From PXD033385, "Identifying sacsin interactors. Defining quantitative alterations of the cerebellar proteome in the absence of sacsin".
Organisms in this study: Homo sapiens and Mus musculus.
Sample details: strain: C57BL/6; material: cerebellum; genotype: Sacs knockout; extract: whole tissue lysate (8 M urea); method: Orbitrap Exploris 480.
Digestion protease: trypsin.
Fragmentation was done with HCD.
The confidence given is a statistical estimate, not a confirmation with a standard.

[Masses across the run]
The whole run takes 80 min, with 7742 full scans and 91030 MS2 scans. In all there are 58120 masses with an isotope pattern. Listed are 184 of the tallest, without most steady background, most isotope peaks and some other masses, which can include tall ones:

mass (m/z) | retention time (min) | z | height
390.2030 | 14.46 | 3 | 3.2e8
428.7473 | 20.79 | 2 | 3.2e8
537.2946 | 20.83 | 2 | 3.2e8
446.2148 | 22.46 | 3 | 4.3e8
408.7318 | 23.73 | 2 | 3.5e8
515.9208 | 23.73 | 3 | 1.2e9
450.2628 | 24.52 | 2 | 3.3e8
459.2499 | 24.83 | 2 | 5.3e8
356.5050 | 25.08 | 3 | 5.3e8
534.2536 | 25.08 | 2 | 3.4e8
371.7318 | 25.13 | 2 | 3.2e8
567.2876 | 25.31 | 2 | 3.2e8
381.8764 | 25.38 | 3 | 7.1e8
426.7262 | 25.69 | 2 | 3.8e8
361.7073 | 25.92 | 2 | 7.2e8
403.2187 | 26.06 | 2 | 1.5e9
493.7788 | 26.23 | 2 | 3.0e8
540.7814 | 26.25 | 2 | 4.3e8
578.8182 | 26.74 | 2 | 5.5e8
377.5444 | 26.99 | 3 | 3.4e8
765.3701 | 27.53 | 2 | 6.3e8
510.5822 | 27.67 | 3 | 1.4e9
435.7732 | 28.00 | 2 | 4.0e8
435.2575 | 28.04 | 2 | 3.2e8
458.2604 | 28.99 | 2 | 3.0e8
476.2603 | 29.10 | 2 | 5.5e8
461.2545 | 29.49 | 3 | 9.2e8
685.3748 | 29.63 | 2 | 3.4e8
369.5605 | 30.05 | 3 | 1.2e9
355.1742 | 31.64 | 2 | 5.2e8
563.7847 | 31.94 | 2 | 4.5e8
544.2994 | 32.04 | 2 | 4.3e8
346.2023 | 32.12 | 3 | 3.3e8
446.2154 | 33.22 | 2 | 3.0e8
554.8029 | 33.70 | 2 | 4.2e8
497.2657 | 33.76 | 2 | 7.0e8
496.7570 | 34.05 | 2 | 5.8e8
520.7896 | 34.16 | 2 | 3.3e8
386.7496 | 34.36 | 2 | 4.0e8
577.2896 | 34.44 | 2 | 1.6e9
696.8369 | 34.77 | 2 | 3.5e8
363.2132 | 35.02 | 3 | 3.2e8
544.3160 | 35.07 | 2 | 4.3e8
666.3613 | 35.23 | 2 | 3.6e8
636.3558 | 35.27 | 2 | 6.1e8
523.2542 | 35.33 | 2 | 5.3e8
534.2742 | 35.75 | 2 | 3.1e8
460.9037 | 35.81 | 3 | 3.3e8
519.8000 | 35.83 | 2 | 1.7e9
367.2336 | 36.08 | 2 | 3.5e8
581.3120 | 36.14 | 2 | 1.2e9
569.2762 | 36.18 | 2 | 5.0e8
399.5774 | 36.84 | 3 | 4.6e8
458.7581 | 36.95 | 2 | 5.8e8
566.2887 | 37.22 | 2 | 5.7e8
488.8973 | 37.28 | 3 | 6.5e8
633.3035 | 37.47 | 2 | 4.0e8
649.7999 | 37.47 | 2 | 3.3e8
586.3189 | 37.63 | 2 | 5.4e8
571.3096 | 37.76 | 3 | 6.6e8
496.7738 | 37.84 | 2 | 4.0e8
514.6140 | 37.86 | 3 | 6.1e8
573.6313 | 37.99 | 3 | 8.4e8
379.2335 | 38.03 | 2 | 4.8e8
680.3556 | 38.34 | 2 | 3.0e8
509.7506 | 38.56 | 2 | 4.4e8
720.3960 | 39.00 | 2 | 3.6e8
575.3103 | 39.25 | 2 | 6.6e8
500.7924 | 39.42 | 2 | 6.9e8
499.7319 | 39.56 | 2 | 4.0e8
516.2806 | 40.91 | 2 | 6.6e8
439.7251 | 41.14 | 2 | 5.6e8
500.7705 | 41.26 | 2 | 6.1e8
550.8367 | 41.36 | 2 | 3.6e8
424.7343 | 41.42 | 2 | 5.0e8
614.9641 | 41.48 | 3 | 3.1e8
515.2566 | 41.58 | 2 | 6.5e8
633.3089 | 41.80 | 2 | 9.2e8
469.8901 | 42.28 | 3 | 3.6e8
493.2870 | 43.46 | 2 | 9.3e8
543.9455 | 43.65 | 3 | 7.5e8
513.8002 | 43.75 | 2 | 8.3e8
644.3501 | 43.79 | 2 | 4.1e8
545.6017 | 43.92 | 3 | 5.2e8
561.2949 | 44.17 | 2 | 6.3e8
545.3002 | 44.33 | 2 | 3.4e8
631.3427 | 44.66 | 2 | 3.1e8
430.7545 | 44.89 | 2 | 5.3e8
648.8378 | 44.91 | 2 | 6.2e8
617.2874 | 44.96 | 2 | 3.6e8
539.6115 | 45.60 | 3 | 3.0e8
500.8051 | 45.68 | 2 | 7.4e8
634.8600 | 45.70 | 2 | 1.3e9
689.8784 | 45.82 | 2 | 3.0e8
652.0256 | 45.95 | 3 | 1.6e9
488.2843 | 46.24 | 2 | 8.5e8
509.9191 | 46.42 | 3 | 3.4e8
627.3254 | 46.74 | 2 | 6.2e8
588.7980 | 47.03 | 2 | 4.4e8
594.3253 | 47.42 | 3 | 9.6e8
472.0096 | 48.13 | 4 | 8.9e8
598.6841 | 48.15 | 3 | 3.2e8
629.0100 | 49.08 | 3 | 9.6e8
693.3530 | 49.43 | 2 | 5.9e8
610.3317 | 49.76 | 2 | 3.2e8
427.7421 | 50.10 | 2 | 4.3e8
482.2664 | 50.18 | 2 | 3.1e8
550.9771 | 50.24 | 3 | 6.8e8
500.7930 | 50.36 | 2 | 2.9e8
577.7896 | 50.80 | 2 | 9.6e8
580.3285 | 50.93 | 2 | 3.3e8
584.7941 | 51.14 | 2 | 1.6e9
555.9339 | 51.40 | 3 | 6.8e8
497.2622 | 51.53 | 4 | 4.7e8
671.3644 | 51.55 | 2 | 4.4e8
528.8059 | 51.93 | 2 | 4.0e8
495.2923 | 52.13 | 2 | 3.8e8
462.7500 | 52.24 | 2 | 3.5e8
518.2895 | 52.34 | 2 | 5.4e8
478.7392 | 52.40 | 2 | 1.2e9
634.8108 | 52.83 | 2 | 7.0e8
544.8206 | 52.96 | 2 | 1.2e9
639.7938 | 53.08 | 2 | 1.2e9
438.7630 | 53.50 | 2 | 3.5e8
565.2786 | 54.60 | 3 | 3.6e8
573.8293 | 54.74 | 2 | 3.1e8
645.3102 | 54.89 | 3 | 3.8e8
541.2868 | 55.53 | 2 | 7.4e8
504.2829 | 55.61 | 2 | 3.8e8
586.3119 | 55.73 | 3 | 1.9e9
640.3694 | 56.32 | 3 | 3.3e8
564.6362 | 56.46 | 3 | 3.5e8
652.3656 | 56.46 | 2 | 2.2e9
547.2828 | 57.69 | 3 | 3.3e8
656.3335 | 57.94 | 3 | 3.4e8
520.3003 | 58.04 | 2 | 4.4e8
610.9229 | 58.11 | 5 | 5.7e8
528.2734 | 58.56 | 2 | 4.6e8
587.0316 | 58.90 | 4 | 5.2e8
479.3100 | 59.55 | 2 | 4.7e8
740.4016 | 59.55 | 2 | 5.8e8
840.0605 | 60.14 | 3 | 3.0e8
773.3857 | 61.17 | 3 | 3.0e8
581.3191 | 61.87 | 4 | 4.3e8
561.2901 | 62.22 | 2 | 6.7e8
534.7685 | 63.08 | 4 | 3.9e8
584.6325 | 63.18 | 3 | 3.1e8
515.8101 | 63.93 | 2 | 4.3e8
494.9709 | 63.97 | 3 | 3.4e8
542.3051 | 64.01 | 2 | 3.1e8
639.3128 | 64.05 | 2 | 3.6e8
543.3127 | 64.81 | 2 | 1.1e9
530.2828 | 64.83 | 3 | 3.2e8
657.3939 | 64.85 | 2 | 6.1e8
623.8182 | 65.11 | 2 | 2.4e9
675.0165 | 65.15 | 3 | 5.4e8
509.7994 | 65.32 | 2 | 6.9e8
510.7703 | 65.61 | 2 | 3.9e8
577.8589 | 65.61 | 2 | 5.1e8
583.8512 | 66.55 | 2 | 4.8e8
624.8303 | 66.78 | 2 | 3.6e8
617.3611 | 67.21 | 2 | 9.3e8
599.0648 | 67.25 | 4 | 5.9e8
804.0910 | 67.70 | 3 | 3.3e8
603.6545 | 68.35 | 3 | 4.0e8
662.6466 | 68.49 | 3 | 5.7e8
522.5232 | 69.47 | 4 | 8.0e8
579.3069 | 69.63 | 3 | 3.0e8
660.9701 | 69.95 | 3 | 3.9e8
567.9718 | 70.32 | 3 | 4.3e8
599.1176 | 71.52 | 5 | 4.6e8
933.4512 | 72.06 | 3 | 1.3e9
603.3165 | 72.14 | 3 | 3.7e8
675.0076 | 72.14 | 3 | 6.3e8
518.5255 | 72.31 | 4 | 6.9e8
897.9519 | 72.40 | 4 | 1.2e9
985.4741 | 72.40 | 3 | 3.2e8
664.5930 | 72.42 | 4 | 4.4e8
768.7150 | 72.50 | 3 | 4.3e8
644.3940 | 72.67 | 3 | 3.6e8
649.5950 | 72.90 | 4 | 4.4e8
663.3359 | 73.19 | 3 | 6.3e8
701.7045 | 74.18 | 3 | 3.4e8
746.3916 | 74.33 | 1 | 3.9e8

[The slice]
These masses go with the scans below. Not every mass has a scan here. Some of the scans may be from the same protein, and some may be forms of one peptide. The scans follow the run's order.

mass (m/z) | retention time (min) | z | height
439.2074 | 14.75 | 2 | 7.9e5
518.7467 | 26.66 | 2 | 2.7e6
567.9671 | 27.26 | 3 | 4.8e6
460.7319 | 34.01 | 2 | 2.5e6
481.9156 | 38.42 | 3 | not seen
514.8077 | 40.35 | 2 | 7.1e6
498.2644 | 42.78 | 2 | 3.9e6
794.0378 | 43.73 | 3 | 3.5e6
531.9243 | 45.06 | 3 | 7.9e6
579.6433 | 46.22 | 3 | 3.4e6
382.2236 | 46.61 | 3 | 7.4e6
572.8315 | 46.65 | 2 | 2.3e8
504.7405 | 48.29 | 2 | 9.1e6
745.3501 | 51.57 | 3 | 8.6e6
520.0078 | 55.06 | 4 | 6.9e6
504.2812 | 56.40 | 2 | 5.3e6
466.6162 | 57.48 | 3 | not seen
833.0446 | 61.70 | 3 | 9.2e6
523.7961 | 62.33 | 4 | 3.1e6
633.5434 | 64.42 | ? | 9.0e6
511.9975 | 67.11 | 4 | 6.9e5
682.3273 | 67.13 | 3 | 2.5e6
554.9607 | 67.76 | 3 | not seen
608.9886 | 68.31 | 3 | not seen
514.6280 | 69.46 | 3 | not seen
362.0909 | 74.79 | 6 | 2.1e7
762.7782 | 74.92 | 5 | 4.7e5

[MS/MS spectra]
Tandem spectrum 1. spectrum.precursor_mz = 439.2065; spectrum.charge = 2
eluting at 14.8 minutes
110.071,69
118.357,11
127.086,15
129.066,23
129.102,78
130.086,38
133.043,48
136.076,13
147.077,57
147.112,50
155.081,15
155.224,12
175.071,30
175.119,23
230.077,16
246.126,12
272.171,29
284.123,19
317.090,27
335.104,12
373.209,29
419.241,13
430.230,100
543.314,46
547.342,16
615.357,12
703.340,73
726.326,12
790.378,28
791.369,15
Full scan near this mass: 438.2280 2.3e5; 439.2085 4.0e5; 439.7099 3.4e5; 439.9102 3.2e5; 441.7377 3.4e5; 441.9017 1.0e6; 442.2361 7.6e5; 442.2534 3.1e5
Potential peptides:
  SSC[+57.0215]LGPEK, high
Ions assigned:
* 127.086 = int. GP-CO
* 129.102 = y1-H2O+
* 130.086 = y1-NH3+
* 133.043 = imm(C(cam))
* 147.077 = a2+
* 147.112 = y1+
* 155.081 = int. GP
* 175.071 = b2+
* 284.123 = int. GPE
* 317.090 = b3-H2O+
* 335.104 = b3+
* 373.209 = y3+
* 430.230 = y4+
* 543.314 = y5+
* 703.340 = y6+
* 790.378 = y7+

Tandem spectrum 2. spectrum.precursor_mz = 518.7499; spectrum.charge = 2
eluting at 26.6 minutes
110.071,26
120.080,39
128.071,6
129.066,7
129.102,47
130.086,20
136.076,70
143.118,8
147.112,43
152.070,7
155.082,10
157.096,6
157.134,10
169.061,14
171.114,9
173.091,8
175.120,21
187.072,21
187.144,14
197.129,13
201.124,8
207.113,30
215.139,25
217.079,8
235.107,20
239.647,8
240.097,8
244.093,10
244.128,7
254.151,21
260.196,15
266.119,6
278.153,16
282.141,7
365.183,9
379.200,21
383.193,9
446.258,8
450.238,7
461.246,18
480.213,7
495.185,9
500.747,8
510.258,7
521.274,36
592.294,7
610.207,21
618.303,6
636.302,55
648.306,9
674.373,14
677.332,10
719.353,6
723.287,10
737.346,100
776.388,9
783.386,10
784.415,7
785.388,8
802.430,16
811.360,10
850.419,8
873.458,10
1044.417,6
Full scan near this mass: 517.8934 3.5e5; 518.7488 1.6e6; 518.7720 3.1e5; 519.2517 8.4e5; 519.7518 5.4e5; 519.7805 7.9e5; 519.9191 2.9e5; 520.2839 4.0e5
Potential peptides:
  EGITDAATMK, high
Ions assigned:
* 129.102 = y1-H2O+
* 130.086 = y1-NH3+
* 147.112 = y1+
* 169.061 = b2-H2O+
* 187.072 = b2+
* 244.128 = int. AAT
* 278.153 = y2+
* 282.141 = b3-H2O+
* 379.200 = y3+
* 383.193 = b4-H2O+
* 450.238 = y4+
* 521.274 = y5+
* 636.302 = y6+
* 737.346 = y7+

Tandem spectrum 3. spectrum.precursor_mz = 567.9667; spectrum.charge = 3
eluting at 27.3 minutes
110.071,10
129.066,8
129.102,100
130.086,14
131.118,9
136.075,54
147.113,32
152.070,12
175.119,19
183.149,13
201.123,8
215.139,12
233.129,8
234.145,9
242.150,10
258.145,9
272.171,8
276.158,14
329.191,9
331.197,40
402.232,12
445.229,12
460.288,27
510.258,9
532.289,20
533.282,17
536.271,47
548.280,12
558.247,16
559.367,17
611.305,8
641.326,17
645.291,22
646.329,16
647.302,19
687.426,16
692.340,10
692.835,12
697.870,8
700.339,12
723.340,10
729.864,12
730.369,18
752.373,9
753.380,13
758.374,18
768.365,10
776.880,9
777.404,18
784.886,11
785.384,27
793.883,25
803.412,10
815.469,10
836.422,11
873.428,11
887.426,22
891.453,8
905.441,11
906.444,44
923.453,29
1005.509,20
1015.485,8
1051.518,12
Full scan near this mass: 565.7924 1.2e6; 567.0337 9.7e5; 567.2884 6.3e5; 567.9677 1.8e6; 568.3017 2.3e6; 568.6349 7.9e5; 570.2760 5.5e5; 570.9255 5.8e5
Potential peptides:
  ERSSQGLEQQVAITR, fairly high
Ions assigned:
* 175.119 = y1+
* 460.288 = y4+
* 559.367 = y5+
* 645.291 = b6+
* 687.426 = y6+
* 758.374 = b7+
* 815.469 = y7+
* 887.426 = b8+
* 1015.485 = b9+

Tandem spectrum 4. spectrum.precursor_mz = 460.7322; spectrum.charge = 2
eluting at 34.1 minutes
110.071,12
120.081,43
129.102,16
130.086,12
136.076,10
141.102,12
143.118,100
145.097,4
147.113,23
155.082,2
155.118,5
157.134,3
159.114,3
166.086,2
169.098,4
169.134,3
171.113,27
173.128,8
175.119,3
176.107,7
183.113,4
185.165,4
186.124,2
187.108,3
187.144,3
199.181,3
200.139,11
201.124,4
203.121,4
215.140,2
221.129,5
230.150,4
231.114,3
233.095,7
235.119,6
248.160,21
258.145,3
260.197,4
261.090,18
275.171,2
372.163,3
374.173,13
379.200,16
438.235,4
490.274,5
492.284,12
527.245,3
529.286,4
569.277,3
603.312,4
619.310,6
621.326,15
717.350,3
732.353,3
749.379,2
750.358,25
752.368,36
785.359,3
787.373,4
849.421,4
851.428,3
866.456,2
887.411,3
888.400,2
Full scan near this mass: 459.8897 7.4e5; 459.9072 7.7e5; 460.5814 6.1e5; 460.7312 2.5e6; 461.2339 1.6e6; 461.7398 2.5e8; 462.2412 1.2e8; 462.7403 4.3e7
Potential peptides:
  AVMEIM[+15.9949]T[-18.0106]K, low
  AVME[-18.0106]IM[+15.9949]TK, very low
Ions assigned under the best match:
* 129.102 = y1-H2O+
* 130.086 = y1-NH3+
* 143.118 = a2+
* 147.113 = y1+
* 171.113 = b2+
* 230.150 = y2+
* 374.173 = int. MEI
* 490.274 = y4+
* 619.310 = y5+
* 750.358 = y6+
* 849.421 = y7+

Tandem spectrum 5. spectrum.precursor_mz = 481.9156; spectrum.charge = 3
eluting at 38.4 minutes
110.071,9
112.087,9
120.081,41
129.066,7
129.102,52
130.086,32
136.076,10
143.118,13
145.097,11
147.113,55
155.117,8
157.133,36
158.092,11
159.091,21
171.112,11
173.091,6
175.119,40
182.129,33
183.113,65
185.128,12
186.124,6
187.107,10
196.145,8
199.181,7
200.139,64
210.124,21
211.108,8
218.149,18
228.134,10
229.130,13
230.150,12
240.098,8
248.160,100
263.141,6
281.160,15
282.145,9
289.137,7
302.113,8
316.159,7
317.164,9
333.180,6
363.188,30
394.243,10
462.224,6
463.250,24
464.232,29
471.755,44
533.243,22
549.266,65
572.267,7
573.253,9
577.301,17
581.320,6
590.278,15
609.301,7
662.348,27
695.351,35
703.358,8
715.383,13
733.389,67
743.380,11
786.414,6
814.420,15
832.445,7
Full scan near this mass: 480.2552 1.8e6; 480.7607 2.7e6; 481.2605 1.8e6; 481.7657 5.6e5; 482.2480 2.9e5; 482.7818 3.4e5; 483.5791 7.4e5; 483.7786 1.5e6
Potential peptides:
  AIEQADLLQEDAK, high
Ions assigned:
* 129.102 = y1-H2O+
* 130.086 = y1-NH3+
* 147.113 = y1+
* 157.133 = a2+
* 185.128 = b2+
* 200.139 = y2-H2O+
* 218.149 = y2+
* 333.180 = y3+
* 572.267 = y5-H2O+
* 573.253 = y5-NH3+
* 590.278 = y5+
* 703.358 = y6+
Likely co-fragmented peptide: QVALWDTK/2 at m/z 480.76, with b2+ 228.134, y2+ 248.160, y3+ 363.188, y4+ 549.266, y5+ 662.348, y6+ 733.389

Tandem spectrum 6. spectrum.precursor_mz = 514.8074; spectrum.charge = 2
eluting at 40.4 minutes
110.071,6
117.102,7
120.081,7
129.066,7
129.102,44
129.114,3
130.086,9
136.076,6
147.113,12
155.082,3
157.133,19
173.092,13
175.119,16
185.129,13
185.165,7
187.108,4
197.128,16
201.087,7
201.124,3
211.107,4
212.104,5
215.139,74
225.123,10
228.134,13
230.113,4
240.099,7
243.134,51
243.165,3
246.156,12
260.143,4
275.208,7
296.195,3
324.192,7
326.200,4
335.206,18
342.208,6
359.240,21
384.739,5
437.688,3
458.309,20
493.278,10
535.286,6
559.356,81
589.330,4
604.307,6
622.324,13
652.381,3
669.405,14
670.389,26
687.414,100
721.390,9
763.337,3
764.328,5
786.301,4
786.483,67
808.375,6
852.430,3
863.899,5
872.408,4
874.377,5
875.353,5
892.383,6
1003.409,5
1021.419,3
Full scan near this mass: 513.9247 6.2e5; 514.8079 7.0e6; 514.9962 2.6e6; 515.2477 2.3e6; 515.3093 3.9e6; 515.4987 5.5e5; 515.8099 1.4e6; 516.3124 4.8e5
Potential peptides:
  ELVQTVLAR, high
Ions assigned:
* 129.114 = imm(R)
* 175.119 = y1+
* 201.124 = int. TV
* 212.104 = int. QT-H2O
* 215.139 = a2+
* 225.123 = b2-H2O+
* 228.134 = int. VQ
* 230.113 = int. QT
* 243.134 = b2+
* 246.156 = y2+
* 324.192 = b3-H2O+
* 335.206 = y6-H2O++
* 359.240 = y3+
* 384.739 = y7-H2O++
* 458.309 = y4+
* 559.356 = y5+
* 669.405 = y6-H2O+
* 687.414 = y6+
* 786.483 = y7+
Likely co-fragmented peptide: LAEQAERYDEMVESMKK/4 at m/z 515.00, with y1+ 147.113, b2+ 185.129, y2+ 275.208, y4+ 493.278, y5+ 622.324, y6+ 721.390, y7+ 852.430

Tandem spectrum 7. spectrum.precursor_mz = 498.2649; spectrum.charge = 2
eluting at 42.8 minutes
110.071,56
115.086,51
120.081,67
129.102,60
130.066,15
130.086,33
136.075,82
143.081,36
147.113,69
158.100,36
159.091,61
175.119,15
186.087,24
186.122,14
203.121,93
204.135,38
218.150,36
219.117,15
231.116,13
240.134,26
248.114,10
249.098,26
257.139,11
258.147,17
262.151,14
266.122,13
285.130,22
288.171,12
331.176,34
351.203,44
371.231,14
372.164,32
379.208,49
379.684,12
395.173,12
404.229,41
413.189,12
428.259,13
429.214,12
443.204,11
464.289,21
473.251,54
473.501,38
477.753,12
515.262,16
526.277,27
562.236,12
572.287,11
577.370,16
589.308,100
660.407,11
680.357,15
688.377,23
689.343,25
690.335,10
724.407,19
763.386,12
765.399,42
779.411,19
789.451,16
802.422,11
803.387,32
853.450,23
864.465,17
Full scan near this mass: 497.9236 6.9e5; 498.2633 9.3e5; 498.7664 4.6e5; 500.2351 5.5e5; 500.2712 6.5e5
Potential peptides:
  AAEM[+15.9949]LLFGK, high
Ions assigned:
* 115.086 = a2+
* 120.081 = imm(F)
* 129.102 = y1-H2O+
* 130.086 = y1-NH3+
* 143.081 = b2+
* 147.113 = y1+
* 186.122 = y2-H2O+
* 204.135 = y2+
* 351.203 = y3+
* 464.289 = y4+
* 577.370 = y5+
* 660.407 = y6-CH4SO+
* 724.407 = y6+
* 789.451 = y7-CH4SO+
* 853.450 = y7+
Likely co-fragmented peptide: IQHFYNVGQWAK/3 at m/z 497.59, with y2+ 218.150, b3+ 379.208, y3+ 404.229, b4+ 526.277, y5+ 589.308, y6+ 688.377, b5+ 689.343, y7+ 802.422, b6+ 803.387

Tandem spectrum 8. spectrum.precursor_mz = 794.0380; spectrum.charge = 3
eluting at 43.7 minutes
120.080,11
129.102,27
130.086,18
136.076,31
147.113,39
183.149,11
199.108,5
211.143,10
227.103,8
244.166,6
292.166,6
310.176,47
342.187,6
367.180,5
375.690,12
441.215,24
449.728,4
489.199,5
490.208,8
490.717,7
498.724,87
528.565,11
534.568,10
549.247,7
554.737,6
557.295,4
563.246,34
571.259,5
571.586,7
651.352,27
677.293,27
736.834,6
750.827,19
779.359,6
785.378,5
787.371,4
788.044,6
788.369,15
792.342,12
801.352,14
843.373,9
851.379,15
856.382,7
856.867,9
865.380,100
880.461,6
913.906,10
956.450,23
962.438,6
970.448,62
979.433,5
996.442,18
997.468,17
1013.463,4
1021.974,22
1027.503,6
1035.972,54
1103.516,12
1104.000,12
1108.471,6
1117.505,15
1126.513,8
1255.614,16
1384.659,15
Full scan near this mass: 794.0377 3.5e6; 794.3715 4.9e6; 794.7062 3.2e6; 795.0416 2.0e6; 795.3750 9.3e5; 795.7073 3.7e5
Potential peptides:
  RRGHNEMDEPMFTQPLMYK, high
Ions assigned:
* 120.080 = imm(F)
* 129.102 = y1-H2O+
* 130.086 = y1-NH3+
* 136.076 = imm(Y)
* 147.113 = y1+
* 183.149 = int. PL-CO
* 199.108 = int. EP-CO
* 211.143 = int. PL
* 227.103 = int. EP
* 292.166 = y2-H2O+
* 310.176 = y2+
* 342.187 = int. PLM
* 367.180 = b6-NH3++
* 375.690 = b6++
* 441.215 = y3+
* 490.208 = b8-NH3++
* 498.724 = b8++
* 554.737 = b9-NH3++
* 563.246 = b9++
* 651.352 = y5+
* 677.293 = b11++
* 750.827 = b12++
* 788.369 = precursor-NH3+++
* 792.342 = b13-H2O++
* 801.352 = b13++
* 856.382 = b14-H2O++
* 856.867 = b14-NH3++
* 865.380 = b14++
* 880.461 = y7+
* 913.906 = b15++
* 970.448 = b16++
* 996.442 = b8+
* 1035.972 = b17++
* 1117.505 = b18++
* 1255.614 = y10+
* 1384.659 = y11+

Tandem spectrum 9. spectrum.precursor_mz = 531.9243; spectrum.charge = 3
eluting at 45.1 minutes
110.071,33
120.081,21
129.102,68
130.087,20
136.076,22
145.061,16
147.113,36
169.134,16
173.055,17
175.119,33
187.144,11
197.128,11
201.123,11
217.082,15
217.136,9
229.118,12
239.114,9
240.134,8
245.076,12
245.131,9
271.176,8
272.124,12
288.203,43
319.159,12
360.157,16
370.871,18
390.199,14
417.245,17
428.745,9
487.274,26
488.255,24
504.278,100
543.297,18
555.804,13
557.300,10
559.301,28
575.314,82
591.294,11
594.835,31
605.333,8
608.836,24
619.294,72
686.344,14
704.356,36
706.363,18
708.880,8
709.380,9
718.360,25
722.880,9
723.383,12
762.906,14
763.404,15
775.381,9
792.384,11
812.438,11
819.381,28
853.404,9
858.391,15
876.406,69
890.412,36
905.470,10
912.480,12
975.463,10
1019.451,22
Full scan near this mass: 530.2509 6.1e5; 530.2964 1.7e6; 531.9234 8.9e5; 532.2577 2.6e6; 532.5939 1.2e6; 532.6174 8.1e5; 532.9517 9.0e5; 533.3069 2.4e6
Potential peptides:
  KMDLMVGDEASELR, high
Ions assigned:
* 145.061 = int. GD-CO
* 173.055 = int. GD
* 175.119 = y1+
* 201.123 = int. DL-CO
* 217.082 = int. SE
* 217.136 = int. LM-CO
* 229.118 = int. DL
* 245.076 = int. DE
* 245.131 = int. LM
* 271.176 = y2-NH3+
* 272.124 = int. VGD
* 288.203 = y2+
* 360.157 = int. MDL
* 417.245 = y3+
* 488.255 = b4+
* 504.278 = y4+
* 557.300 = y5-H2O+
* 575.314 = y5+
* 619.294 = b5+
* 686.344 = y6-H2O+
* 704.356 = y6+
* 718.360 = b6+
* 775.381 = b7+
* 819.381 = y7+
* 858.391 = y8-H2O+
* 876.406 = y8+
* 890.412 = b8+
* 1019.451 = b9+

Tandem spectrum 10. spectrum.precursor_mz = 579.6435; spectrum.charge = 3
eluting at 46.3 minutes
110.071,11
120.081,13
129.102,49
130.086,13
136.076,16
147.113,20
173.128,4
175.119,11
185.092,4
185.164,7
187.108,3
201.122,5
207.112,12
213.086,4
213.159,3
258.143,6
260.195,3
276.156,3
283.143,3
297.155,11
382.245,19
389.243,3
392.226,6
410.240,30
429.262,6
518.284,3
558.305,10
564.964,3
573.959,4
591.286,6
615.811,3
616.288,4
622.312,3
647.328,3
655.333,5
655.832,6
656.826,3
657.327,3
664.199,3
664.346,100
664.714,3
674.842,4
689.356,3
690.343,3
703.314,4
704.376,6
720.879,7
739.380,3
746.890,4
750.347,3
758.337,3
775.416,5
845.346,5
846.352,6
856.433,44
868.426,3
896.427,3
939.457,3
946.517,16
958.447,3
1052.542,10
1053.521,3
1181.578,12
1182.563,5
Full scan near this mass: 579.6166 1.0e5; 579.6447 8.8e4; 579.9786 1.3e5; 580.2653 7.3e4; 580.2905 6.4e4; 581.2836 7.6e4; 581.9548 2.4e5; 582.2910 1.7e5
Potential peptides:
  [-17.0265]-QGKIPDEELRQALEK, high
Ions assigned:
* 129.102 = y1-H2O+
* 130.086 = y1-NH3+
* 147.113 = y1+
* 185.092 = int. PD-CO
* 213.086 = int. PD
* 258.143 = y2-H2O+
* 276.156 = y2+
* 297.155 = b3+
* 382.245 = a4+
* 389.243 = y3+
* 392.226 = b4-H2O+
* 410.240 = b4+
* 429.262 = y7++
* 558.305 = y9++
* 573.959 = precursor-NH3+++
* 615.811 = y10++
* 622.312 = b6+
* 655.333 = y11-H2O++
* 655.832 = y11-NH3++
* 664.346 = y11++
* 674.842 = b12++
* 720.879 = y12++

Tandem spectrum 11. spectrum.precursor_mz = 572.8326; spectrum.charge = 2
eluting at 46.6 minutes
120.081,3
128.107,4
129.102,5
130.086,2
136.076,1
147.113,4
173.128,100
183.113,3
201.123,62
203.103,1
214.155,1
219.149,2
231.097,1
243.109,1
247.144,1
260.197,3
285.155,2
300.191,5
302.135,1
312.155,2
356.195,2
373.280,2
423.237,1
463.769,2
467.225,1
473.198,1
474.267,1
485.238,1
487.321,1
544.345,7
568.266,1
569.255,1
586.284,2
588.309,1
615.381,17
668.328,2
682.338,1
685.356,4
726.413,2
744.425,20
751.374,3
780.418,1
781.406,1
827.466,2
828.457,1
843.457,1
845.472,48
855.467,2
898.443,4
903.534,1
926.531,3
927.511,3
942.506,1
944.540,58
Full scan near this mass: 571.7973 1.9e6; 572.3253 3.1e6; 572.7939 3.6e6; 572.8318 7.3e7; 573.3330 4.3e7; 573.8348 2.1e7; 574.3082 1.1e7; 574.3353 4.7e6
Potential peptides:
  TVVTEAGNLLK, high
Ions assigned:
* 129.102 = y1-H2O+
* 130.086 = y1-NH3+
* 147.113 = y1+
* 173.128 = a2+
* 183.113 = b2-H2O+
* 201.123 = b2+
* 203.103 = int. TE-CO
* 231.097 = int. TE
* 243.109 = int. AGN
* 260.197 = y2+
* 285.155 = int. GNL
* 300.191 = b3+
* 302.135 = int. TEA
* 356.195 = int. AGNL
* 373.280 = y3+
* 423.237 = y8++
* 463.769 = y9-H2O++
* 487.321 = y4+
* 544.345 = y5+
* 615.381 = y6+
* 726.413 = y7-H2O+
* 744.425 = y7+
* 827.466 = y8-H2O+
* 845.472 = y8+
* 926.531 = y9-H2O+
* 927.511 = y9-NH3+
* 944.540 = y9+

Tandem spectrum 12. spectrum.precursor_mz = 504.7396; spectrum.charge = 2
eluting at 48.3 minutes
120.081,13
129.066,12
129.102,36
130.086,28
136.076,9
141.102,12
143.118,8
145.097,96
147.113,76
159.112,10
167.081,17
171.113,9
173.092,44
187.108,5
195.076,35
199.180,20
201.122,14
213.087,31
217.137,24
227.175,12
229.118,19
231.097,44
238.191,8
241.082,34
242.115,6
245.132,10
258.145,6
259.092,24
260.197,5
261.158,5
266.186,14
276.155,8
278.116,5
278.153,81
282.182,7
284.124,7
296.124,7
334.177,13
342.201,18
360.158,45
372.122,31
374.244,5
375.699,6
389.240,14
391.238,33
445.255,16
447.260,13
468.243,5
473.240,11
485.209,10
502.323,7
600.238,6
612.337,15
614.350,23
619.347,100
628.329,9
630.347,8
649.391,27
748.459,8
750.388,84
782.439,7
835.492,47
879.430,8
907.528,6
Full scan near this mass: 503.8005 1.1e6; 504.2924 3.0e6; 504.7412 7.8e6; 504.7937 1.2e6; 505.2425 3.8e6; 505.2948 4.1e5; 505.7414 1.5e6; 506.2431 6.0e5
Potential peptides:
  EEMLDIMK, high
Ions assigned:
* 129.102 = y1-H2O+
* 130.086 = y1-NH3+
* 147.113 = y1+
* 201.122 = int. LD-CO
* 217.137 = int. ML-CO
* 229.118 = int. LD
* 231.097 = a2+
* 241.082 = b2-H2O+
* 245.132 = int. ML
* 259.092 = b2+
* 278.153 = y2+
* 342.201 = int. LDI
* 360.158 = int. MLD
* 372.122 = b3-H2O+
* 375.699 = y6++
* 391.238 = y3+
* 473.240 = int. MLDI
* 485.209 = b4-H2O+
* 600.238 = b5-H2O+
* 619.347 = y5+
* 750.388 = y6+
* 879.430 = y7+

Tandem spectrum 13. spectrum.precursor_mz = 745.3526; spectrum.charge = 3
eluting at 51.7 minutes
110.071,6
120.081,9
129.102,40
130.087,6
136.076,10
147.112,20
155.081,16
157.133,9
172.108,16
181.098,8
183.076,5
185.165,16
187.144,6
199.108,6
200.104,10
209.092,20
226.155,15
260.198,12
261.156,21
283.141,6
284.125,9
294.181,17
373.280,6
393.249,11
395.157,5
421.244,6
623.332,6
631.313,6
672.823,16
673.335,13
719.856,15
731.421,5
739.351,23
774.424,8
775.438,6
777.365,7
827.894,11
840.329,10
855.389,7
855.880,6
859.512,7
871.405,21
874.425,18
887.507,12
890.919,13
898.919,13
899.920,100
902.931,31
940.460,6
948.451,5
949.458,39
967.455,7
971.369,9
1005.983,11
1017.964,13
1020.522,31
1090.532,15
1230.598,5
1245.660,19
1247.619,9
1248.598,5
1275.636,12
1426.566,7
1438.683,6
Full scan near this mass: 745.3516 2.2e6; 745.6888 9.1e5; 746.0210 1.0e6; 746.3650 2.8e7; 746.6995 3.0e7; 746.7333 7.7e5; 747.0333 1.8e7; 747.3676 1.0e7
Potential peptides:
  QATEGPC[+57.0215]NMPKPGMLDFVNK, fairly high
Ions assigned:
* 120.081 = imm(F)
* 129.102 = y1-H2O+
* 130.087 = y1-NH3+
* 147.112 = y1+
* 172.108 = a2+
* 183.076 = b2-NH3+
* 200.104 = b2+
* 261.156 = y2+
* 283.141 = b3-H2O+
* 284.125 = b3-NH3+
* 623.332 = y11++
* 739.351 = precursor-H2O+++
* 840.329 = b8-H2O+
* 855.389 = b16-H2O++
* 855.880 = b16-NH3++
* 874.425 = y15++
* 902.931 = y16++
* 967.455 = y17++
* 971.369 = b9-H2O+
* 1017.964 = y18++
* 1020.522 = y9+
* 1245.660 = y11+

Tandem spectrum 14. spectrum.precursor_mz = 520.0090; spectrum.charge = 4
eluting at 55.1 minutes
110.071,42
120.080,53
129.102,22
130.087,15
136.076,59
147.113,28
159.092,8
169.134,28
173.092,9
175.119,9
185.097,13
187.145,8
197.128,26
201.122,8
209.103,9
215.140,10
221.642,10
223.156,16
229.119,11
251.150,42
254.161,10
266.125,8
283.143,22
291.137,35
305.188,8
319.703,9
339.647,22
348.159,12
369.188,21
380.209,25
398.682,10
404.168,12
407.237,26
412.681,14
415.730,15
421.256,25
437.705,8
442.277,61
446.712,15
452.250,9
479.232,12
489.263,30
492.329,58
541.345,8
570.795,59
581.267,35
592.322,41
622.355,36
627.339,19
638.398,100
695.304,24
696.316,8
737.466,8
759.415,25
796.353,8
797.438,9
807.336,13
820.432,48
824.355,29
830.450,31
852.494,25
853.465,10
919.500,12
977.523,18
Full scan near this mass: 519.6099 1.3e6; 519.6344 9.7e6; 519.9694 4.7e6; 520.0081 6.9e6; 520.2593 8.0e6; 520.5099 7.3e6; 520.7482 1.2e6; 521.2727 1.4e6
Potential peptides:
  PRDPDNELYFAHGLFSAK, high
Ions assigned:
* 110.071 = imm(H)
* 120.080 = imm(F)
* 129.102 = y1-H2O+
* 130.087 = y1-NH3+
* 136.076 = imm(Y)
* 147.113 = y1+
* 185.097 = b3++
* 201.122 = y2-NH3+
* 209.103 = int. AH
* 254.161 = b2+
* 266.125 = int. AHG
* 291.137 = b5++
* 339.647 = b6-NH3++
* 348.159 = b6++
* 369.188 = b3+
* 380.209 = y7++
* 404.168 = b7-NH3++
* 412.681 = b7++
* 415.730 = y8++
* 452.250 = y4+
* 489.263 = y9++
* 570.795 = y10++
* 581.267 = b5+
* 622.355 = y6+
* 627.339 = y11++
* 695.304 = b6+
* 759.415 = y7+
* 796.353 = a7+
* 824.355 = b7+
* 830.450 = y8+
* 977.523 = y9+

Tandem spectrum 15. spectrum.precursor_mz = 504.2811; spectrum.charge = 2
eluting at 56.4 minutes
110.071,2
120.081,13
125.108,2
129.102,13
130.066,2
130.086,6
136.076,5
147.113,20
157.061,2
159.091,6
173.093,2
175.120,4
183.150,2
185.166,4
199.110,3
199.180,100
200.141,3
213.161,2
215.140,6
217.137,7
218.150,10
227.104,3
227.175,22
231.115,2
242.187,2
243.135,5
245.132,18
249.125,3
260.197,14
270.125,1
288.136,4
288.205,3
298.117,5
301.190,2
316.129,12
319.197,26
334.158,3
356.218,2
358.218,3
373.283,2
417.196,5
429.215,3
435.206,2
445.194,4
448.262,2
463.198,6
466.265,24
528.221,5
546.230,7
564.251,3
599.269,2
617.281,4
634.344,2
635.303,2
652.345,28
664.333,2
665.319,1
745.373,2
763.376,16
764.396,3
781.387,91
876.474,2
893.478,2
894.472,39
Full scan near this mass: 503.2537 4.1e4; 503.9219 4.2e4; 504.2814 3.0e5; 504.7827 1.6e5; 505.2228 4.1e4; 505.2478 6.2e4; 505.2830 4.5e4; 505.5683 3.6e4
Potential peptides:
  IIEWFTAK, high
Ions assigned:
* 120.081 = imm(F)
* 129.102 = y1-H2O+
* 130.086 = y1-NH3+
* 147.113 = y1+
* 159.091 = imm(W)
* 173.093 = int. TA
* 199.180 = a2+
* 215.140 = int. IE-CO
* 218.150 = y2+
* 227.175 = b2+
* 231.115 = int. FT-H2O
* 243.135 = int. IE
* 249.125 = int. FT
* 288.136 = int. EW-CO
* 298.117 = int. EW-H2O
* 301.190 = y3-H2O+
* 316.129 = int. EW
* 319.197 = y3+
* 356.218 = b3+
* 429.215 = int. IEW
* 463.198 = int. EWF
* 466.265 = y4+
* 652.345 = y5+
* 763.376 = y6-H2O+
* 781.387 = y6+
* 894.472 = y7+

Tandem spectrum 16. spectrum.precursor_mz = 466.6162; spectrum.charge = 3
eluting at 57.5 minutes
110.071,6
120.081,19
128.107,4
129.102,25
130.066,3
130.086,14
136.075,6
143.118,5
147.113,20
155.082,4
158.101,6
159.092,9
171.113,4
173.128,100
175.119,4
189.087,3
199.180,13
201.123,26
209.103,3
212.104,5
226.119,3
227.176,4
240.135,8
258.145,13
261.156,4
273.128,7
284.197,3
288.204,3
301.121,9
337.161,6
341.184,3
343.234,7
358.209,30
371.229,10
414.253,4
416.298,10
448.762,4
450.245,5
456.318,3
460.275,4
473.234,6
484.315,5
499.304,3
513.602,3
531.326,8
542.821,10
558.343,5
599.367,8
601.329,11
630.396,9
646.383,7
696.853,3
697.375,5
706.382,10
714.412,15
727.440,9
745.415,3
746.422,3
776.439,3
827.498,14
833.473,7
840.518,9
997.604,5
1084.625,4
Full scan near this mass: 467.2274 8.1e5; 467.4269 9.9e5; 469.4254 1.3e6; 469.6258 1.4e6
Potential peptides:
  SLLSGLLIKDPNK, high
Ions assigned:
* 129.102 = y1-H2O+
* 130.086 = y1-NH3+
* 143.118 = int. GL-CO
* 147.113 = y1+
* 171.113 = int. GL
* 173.128 = a2+
* 199.180 = int. LL-CO
* 201.123 = b2+
* 212.104 = int. PN
* 227.176 = int. LL
* 240.135 = int. LSG-H2O
* 258.145 = int. LSG
* 261.156 = y2+
* 284.197 = int. GLL
* 341.184 = y3-NH3+
* 358.209 = y3+
* 371.229 = int. LLSG
* 414.253 = y7++
* 473.234 = y4+
* 499.304 = y9++
* 542.821 = y10++
* 599.367 = y11++
* 601.329 = y5+
* 714.412 = y6+
* 827.498 = y7+
* 997.604 = y9+
* 1084.625 = y10+

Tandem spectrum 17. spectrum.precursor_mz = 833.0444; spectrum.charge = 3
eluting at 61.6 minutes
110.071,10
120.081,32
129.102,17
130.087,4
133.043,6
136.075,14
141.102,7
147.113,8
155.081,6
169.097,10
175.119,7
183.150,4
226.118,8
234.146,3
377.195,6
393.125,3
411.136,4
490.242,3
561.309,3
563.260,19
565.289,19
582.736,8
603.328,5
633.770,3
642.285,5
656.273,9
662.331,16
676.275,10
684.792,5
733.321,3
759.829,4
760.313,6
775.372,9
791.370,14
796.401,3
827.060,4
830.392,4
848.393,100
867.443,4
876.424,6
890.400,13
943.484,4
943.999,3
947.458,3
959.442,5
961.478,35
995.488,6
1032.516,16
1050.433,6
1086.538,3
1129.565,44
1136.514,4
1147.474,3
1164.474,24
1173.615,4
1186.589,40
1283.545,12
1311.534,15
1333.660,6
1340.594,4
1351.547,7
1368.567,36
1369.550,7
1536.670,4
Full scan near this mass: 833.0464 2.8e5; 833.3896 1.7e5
Potential peptides:
  FGRELGDDC[+57.0215]NFGPALGEVGEAMR, high
Ions assigned:
* 120.081 = imm(F)
* 133.043 = imm(C(cam))
* 141.102 = int. PA-CO
* 155.081 = int. GP
* 169.097 = int. PA
* 175.119 = y1+
* 226.118 = int. GPA
* 377.195 = y3+
* 490.242 = b4+
* 563.260 = y5+
* 565.289 = y11++
* 582.736 = b10++
* 603.328 = b5+
* 656.273 = b11++
* 662.331 = y6+
* 676.275 = b12-NH3++
* 684.792 = b12++
* 733.321 = b13++
* 759.829 = b14-H2O++
* 760.313 = b14-NH3++
* 775.372 = b7+
* 791.370 = y7+
* 830.392 = y8-H2O+
* 848.393 = y8+
* 890.400 = b8+
* 961.478 = y9+
* 1032.516 = y10+
* 1050.433 = b9+
* 1129.565 = y11+
* 1164.474 = b10+
* 1186.589 = y12+
* 1283.545 = a11+
* 1311.534 = b11+
* 1333.660 = y13+
* 1351.547 = b12-NH3+
* 1368.567 = b12+
* 1536.670 = b14+

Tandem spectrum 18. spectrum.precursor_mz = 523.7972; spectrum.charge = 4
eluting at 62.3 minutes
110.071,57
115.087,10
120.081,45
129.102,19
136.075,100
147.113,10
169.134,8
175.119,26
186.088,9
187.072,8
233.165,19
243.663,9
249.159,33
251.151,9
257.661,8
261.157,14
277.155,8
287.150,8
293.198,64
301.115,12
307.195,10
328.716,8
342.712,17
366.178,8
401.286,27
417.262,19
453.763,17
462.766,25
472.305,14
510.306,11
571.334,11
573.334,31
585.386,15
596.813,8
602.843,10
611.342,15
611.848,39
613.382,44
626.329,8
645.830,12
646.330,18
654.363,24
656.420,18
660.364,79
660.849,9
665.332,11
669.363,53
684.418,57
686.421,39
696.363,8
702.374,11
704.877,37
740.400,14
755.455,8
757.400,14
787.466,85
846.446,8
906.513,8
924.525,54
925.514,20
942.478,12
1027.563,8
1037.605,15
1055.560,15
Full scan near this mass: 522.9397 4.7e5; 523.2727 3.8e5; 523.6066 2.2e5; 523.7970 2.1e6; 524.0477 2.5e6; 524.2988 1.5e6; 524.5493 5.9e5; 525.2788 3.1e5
Potential peptides:
  LFRPVAADGQLHTLGDLLR, high
Ions assigned:
* 110.071 = imm(H)
* 120.081 = imm(F)
* 175.119 = y1+
* 186.088 = int. GQ
* 187.072 = int. AD
* 233.165 = a2+
* 251.151 = int. LH
* 257.661 = b4++
* 261.157 = b2+
* 301.115 = int. DGQ
* 307.195 = b5++
* 342.712 = b6++
* 401.286 = y3+
* 417.262 = b3+
* 453.763 = y8-H2O++
* 462.766 = y8++
* 510.306 = y9-H2O++
* 573.334 = y5+
* 585.386 = a5+
* 602.843 = y11-H2O++
* 611.342 = y17+++
* 611.848 = y11++
* 613.382 = b5+
* 656.420 = a6+
* 660.364 = y18+++
* 660.849 = y12-NH3++
* 669.363 = y12++
* 684.418 = b6+
* 686.421 = y6+
* 696.363 = y13-NH3++
* 704.877 = y13++
* 740.400 = y14++
* 755.455 = b7+
* 787.466 = y7+
* 846.446 = b16++
* 906.513 = y8-H2O+
* 924.525 = y8+
* 1027.563 = a10+
* 1037.605 = y9+
* 1055.560 = b10+

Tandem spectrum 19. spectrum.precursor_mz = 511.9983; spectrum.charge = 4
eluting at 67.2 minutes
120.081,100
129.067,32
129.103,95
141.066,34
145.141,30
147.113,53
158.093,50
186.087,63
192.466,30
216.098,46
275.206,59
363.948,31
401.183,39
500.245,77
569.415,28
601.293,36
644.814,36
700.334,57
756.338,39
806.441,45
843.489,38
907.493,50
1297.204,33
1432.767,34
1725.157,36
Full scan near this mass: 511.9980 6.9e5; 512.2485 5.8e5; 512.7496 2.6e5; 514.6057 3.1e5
Potential peptides:
  NATNVEQSFM[+15.9949]TM[+15.9949]AAEIKK, high
Ions assigned:
* 120.081 = imm(F)
* 129.103 = y1-H2O+
* 147.113 = y1+
* 158.093 = a2+
* 186.087 = b2+
* 216.098 = int. TN
* 275.206 = y2+
* 500.245 = b5+
* 601.293 = y10++
* 644.814 = y11++
* 700.334 = y12-NH3++
* 806.441 = y7+
* 843.489 = y8-CH4SO+
* 907.493 = y8+

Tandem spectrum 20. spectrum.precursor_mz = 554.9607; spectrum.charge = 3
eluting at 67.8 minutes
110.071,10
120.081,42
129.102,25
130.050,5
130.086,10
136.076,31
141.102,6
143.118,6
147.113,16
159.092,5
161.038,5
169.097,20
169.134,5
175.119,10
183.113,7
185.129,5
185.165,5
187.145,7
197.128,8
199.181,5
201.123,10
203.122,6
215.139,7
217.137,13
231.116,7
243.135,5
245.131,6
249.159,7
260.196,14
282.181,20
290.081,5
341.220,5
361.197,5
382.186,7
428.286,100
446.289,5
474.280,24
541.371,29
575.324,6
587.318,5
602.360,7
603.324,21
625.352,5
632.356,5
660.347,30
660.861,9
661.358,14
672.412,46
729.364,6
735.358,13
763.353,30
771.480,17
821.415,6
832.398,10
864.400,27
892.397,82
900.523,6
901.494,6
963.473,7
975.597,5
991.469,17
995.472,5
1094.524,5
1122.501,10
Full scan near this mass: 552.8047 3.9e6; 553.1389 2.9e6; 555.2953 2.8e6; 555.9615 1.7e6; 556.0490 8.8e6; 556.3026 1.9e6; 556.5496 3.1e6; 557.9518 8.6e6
Potential peptides:
  RFGLEGCEVMIPALK, high
Ions assigned:
* 120.081 = imm(F)
* 129.102 = y1-H2O+
* 130.086 = y1-NH3+
* 141.102 = int. PA-CO
* 147.113 = y1+
* 161.038 = int. GC
* 169.097 = int. PA
* 185.129 = int. AL
* 203.122 = int. VM-CO
* 215.139 = int. LE-CO
* 217.137 = int. MI-CO
* 231.116 = int. VM
* 243.135 = int. LE
* 245.131 = int. MI
* 260.196 = y2+
* 282.181 = int. IPA
* 290.081 = int. EGC
* 361.197 = b3+
* 382.186 = b7++
* 428.286 = y4+
* 446.289 = a4+
* 474.280 = b4+
* 541.371 = y5+
* 603.324 = b5+
* 660.347 = b6+
* 672.412 = y6+
* 735.358 = a7+
* 763.353 = b7+
* 771.480 = y7+
* 864.400 = a8+
* 892.397 = b8+
* 900.523 = y8+
* 963.473 = a9+
* 991.469 = b9+
* 1122.501 = b10+

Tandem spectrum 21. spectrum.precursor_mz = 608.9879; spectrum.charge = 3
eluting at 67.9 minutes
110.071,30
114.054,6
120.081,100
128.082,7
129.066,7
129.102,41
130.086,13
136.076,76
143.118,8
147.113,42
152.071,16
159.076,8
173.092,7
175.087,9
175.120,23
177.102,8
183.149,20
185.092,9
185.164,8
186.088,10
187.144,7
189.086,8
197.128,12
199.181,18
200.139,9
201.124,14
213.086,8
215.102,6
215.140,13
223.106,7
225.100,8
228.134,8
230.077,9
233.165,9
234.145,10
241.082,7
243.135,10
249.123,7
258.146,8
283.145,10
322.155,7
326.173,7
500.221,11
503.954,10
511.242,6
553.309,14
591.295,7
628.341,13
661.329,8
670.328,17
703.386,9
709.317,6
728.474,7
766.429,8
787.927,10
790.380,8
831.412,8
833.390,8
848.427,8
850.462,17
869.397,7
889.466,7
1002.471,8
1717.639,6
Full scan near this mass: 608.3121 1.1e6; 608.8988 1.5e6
Potential peptides: unidentified

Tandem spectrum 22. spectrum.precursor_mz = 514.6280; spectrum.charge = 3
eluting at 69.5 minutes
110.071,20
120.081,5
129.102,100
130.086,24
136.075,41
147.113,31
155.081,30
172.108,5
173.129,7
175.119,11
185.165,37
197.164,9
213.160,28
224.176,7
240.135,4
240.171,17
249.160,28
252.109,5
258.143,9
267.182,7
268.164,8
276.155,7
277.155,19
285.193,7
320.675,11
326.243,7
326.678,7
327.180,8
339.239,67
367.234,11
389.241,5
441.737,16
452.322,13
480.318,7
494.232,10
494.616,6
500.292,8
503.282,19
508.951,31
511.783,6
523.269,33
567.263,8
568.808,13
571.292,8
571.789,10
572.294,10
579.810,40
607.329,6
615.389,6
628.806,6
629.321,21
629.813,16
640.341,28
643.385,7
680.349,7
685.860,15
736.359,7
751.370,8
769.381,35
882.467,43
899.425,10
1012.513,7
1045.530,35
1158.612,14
Potential peptides:
  [+43.0058]-KLVLYLEHNLEK, fairly high
Ions assigned:
* 110.071 = imm(H)
* 129.102 = y1-H2O+
* 130.086 = y1-NH3+
* 136.075 = imm(Y)
* 147.113 = y1+
* 172.108 = b1+
* 185.165 = int. LV-CO
* 213.160 = int. LV
* 240.171 = b4-H2O++
* 249.160 = int. LY-CO
* 252.109 = int. HN
* 258.143 = y2-H2O+
* 267.182 = b2-H2O+
* 268.164 = b2-NH3+
* 276.155 = y2+
* 277.155 = int. LY
* 285.193 = b2+
* 320.675 = y5++
* 326.243 = int. LVL
* 367.234 = b3-NH3+
* 389.241 = y3+
* 441.737 = y7++
* 480.318 = b4-NH3+
* 494.232 = int. LEHN
* 503.282 = y4+
* 508.951 = precursor-NH3+++
* 511.783 = b8-NH3++
* 523.269 = y8++
* 568.808 = b9-NH3++
* 571.292 = y9-NH3++
* 571.789 = y9-NH3++ M+1
* 572.294 = y9-NH3++ M+2
* 579.810 = y9++
* 640.341 = y5+
* 643.385 = b5-NH3+
* 751.370 = y6-H2O+
* 769.381 = y6+
* 882.467 = y7+
* 1045.530 = y8+
* 1158.612 = y9+

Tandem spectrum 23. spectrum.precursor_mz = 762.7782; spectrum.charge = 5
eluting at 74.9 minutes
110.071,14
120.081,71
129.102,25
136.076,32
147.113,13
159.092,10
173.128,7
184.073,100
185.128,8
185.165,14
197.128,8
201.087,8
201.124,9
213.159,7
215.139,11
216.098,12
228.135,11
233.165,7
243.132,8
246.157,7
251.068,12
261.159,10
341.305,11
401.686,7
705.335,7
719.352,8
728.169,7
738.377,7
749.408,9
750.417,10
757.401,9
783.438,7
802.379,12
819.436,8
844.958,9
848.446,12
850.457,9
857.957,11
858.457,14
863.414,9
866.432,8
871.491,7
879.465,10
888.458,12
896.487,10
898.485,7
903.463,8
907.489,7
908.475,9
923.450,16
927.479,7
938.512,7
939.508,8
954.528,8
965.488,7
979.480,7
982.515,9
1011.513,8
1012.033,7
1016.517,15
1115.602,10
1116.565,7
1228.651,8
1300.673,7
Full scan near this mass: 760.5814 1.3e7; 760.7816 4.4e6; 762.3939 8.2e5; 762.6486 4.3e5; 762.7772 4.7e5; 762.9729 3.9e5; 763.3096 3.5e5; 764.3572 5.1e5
Potential peptides:
  EIAESSM[+15.9949]FNLLEMDIEQVSQLSALVQAQLEYHK, low
  EIAESSMFNLLEM[+15.9949]DIEQVSQLSALVQAQLEYHK, low
Ions assigned under the best match:
* 110.071 = imm(H)
* 120.081 = imm(F)
* 129.102 = y1-H2O+
* 136.076 = imm(Y)
* 147.113 = y1+
* 215.139 = a2+
* 243.132 = b2+
* 750.417 = y13++
* 857.957 = y15++
* 858.457 = y15++ M+1
* 888.458 = y7+
* 898.485 = y16-H2O++
* 907.489 = y16++
* 1016.517 = y8+
* 1115.602 = y9+
* 1228.651 = y10+

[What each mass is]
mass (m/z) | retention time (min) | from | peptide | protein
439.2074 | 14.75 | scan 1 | SSC[+57.0215]LGPEK | Ca4
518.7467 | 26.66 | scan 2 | EGITDAATMK | Akt3
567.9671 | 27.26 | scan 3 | ERSSQGLEQQVAITR | Ogdhl
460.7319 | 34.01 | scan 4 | AVMEIM[+15.9949]T[-18.0106]K (uncertain) | Sh3gl2, if the peptide is right
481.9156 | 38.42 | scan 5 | AIEQADLLQEDAK | Ap1s2
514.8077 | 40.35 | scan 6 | ELVQTVLAR | Ap1s2
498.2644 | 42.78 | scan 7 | AAEM[+15.9949]LLFGK | Eci2 (or a close relative)
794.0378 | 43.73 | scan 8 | RRGHNEMDEPMFTQPLMYK | Ogdhl
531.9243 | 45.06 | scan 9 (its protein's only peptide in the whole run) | KMDLMVGDEASELR | ACTR2 (rests on one peptide)
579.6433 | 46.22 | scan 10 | [-17.0265]-QGKIPDEELRQALEK | Sh3gl2 (or a close relative)
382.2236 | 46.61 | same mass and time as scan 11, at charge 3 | TVVTEAGNLLK | Psap
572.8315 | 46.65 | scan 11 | TVVTEAGNLLK | Psap
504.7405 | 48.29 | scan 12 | EEMLDIMK | Kcnip4 (or a close relative)
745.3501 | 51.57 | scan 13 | QATEGPC[+57.0215]NMPKPGMLDFVNK | Eci2
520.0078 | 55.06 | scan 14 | PRDPDNELYFAHGLFSAK | Plcxd3
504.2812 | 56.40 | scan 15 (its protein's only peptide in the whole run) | IIEWFTAK | Enpp5 (rests on one peptide)
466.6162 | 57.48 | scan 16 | SLLSGLLIKDPNK | Akt3
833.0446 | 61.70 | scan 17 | FGRELGDDC[+57.0215]NFGPALGEVGEAMR | Sh3gl2
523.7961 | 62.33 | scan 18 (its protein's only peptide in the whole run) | LFRPVAADGQLHTLGDLLR | Atg5 (rests on one peptide)
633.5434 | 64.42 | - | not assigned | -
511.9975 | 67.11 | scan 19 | NATNVEQSFM[+15.9949]TM[+15.9949]AAEIKK | Rab1a
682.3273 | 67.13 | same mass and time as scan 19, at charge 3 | NATNVEQSFM[+15.9949]TM[+15.9949]AAEIKK | Rab1a
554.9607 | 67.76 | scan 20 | RFGLEGCEVMIPALK | Ogdhl
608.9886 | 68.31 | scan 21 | not assigned | -
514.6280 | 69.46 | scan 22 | [+43.0058]-KLVLYLEHNLEK | Psap
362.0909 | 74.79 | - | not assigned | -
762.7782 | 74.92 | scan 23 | EIAESSM[+15.9949]FNLLEMDIEQVSQLSALVQAQLEYHK (site uncertain) | Sh3gl2

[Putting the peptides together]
- Scans 2 and 16: 2 peptides of RAC-gamma serine/threonine-protein kinase (Akt3, Q9WUA6). These scans cover residues 295-304 and 375-387 of its 479 residues.
- Scans 3, 8 and 20: 3 peptides of 2-oxoglutarate dehydrogenase-like, mitochondrial (Ogdhl, E9Q7L0). These scans cover residues 283-297, 516-534 and 920-934 of its 1029 residues.
- Scans 5 and 6: 2 peptides of AP-1 complex subunit sigma-2 (Ap1s2, Q9DB50). These scans cover residues 33-41 and 133-145 of its 160 residues.
- Scans 7 and 13: 2 peptides of Enoyl-CoA delta isomerase 2 (Eci2, Q9WUR2). These scans cover residues 69-88 and 293-301 of its 391 residues. 1 of the peptides could also come from a close relative.
- Scans 10, 17 and 23: 3 peptides of Endophilin-A1 (Sh3gl2, Q62420). These scans cover residues 100-122, 175-189 and 195-227 of its 352 residues. 1 of the peptides could also come from a close relative. Scan 4 may belong here too.
- Scans 11 and 22: 2 peptides of Prosaposin (Psap, Q61207). These scans cover residues 68-78 and 447-458 of its 557 residues.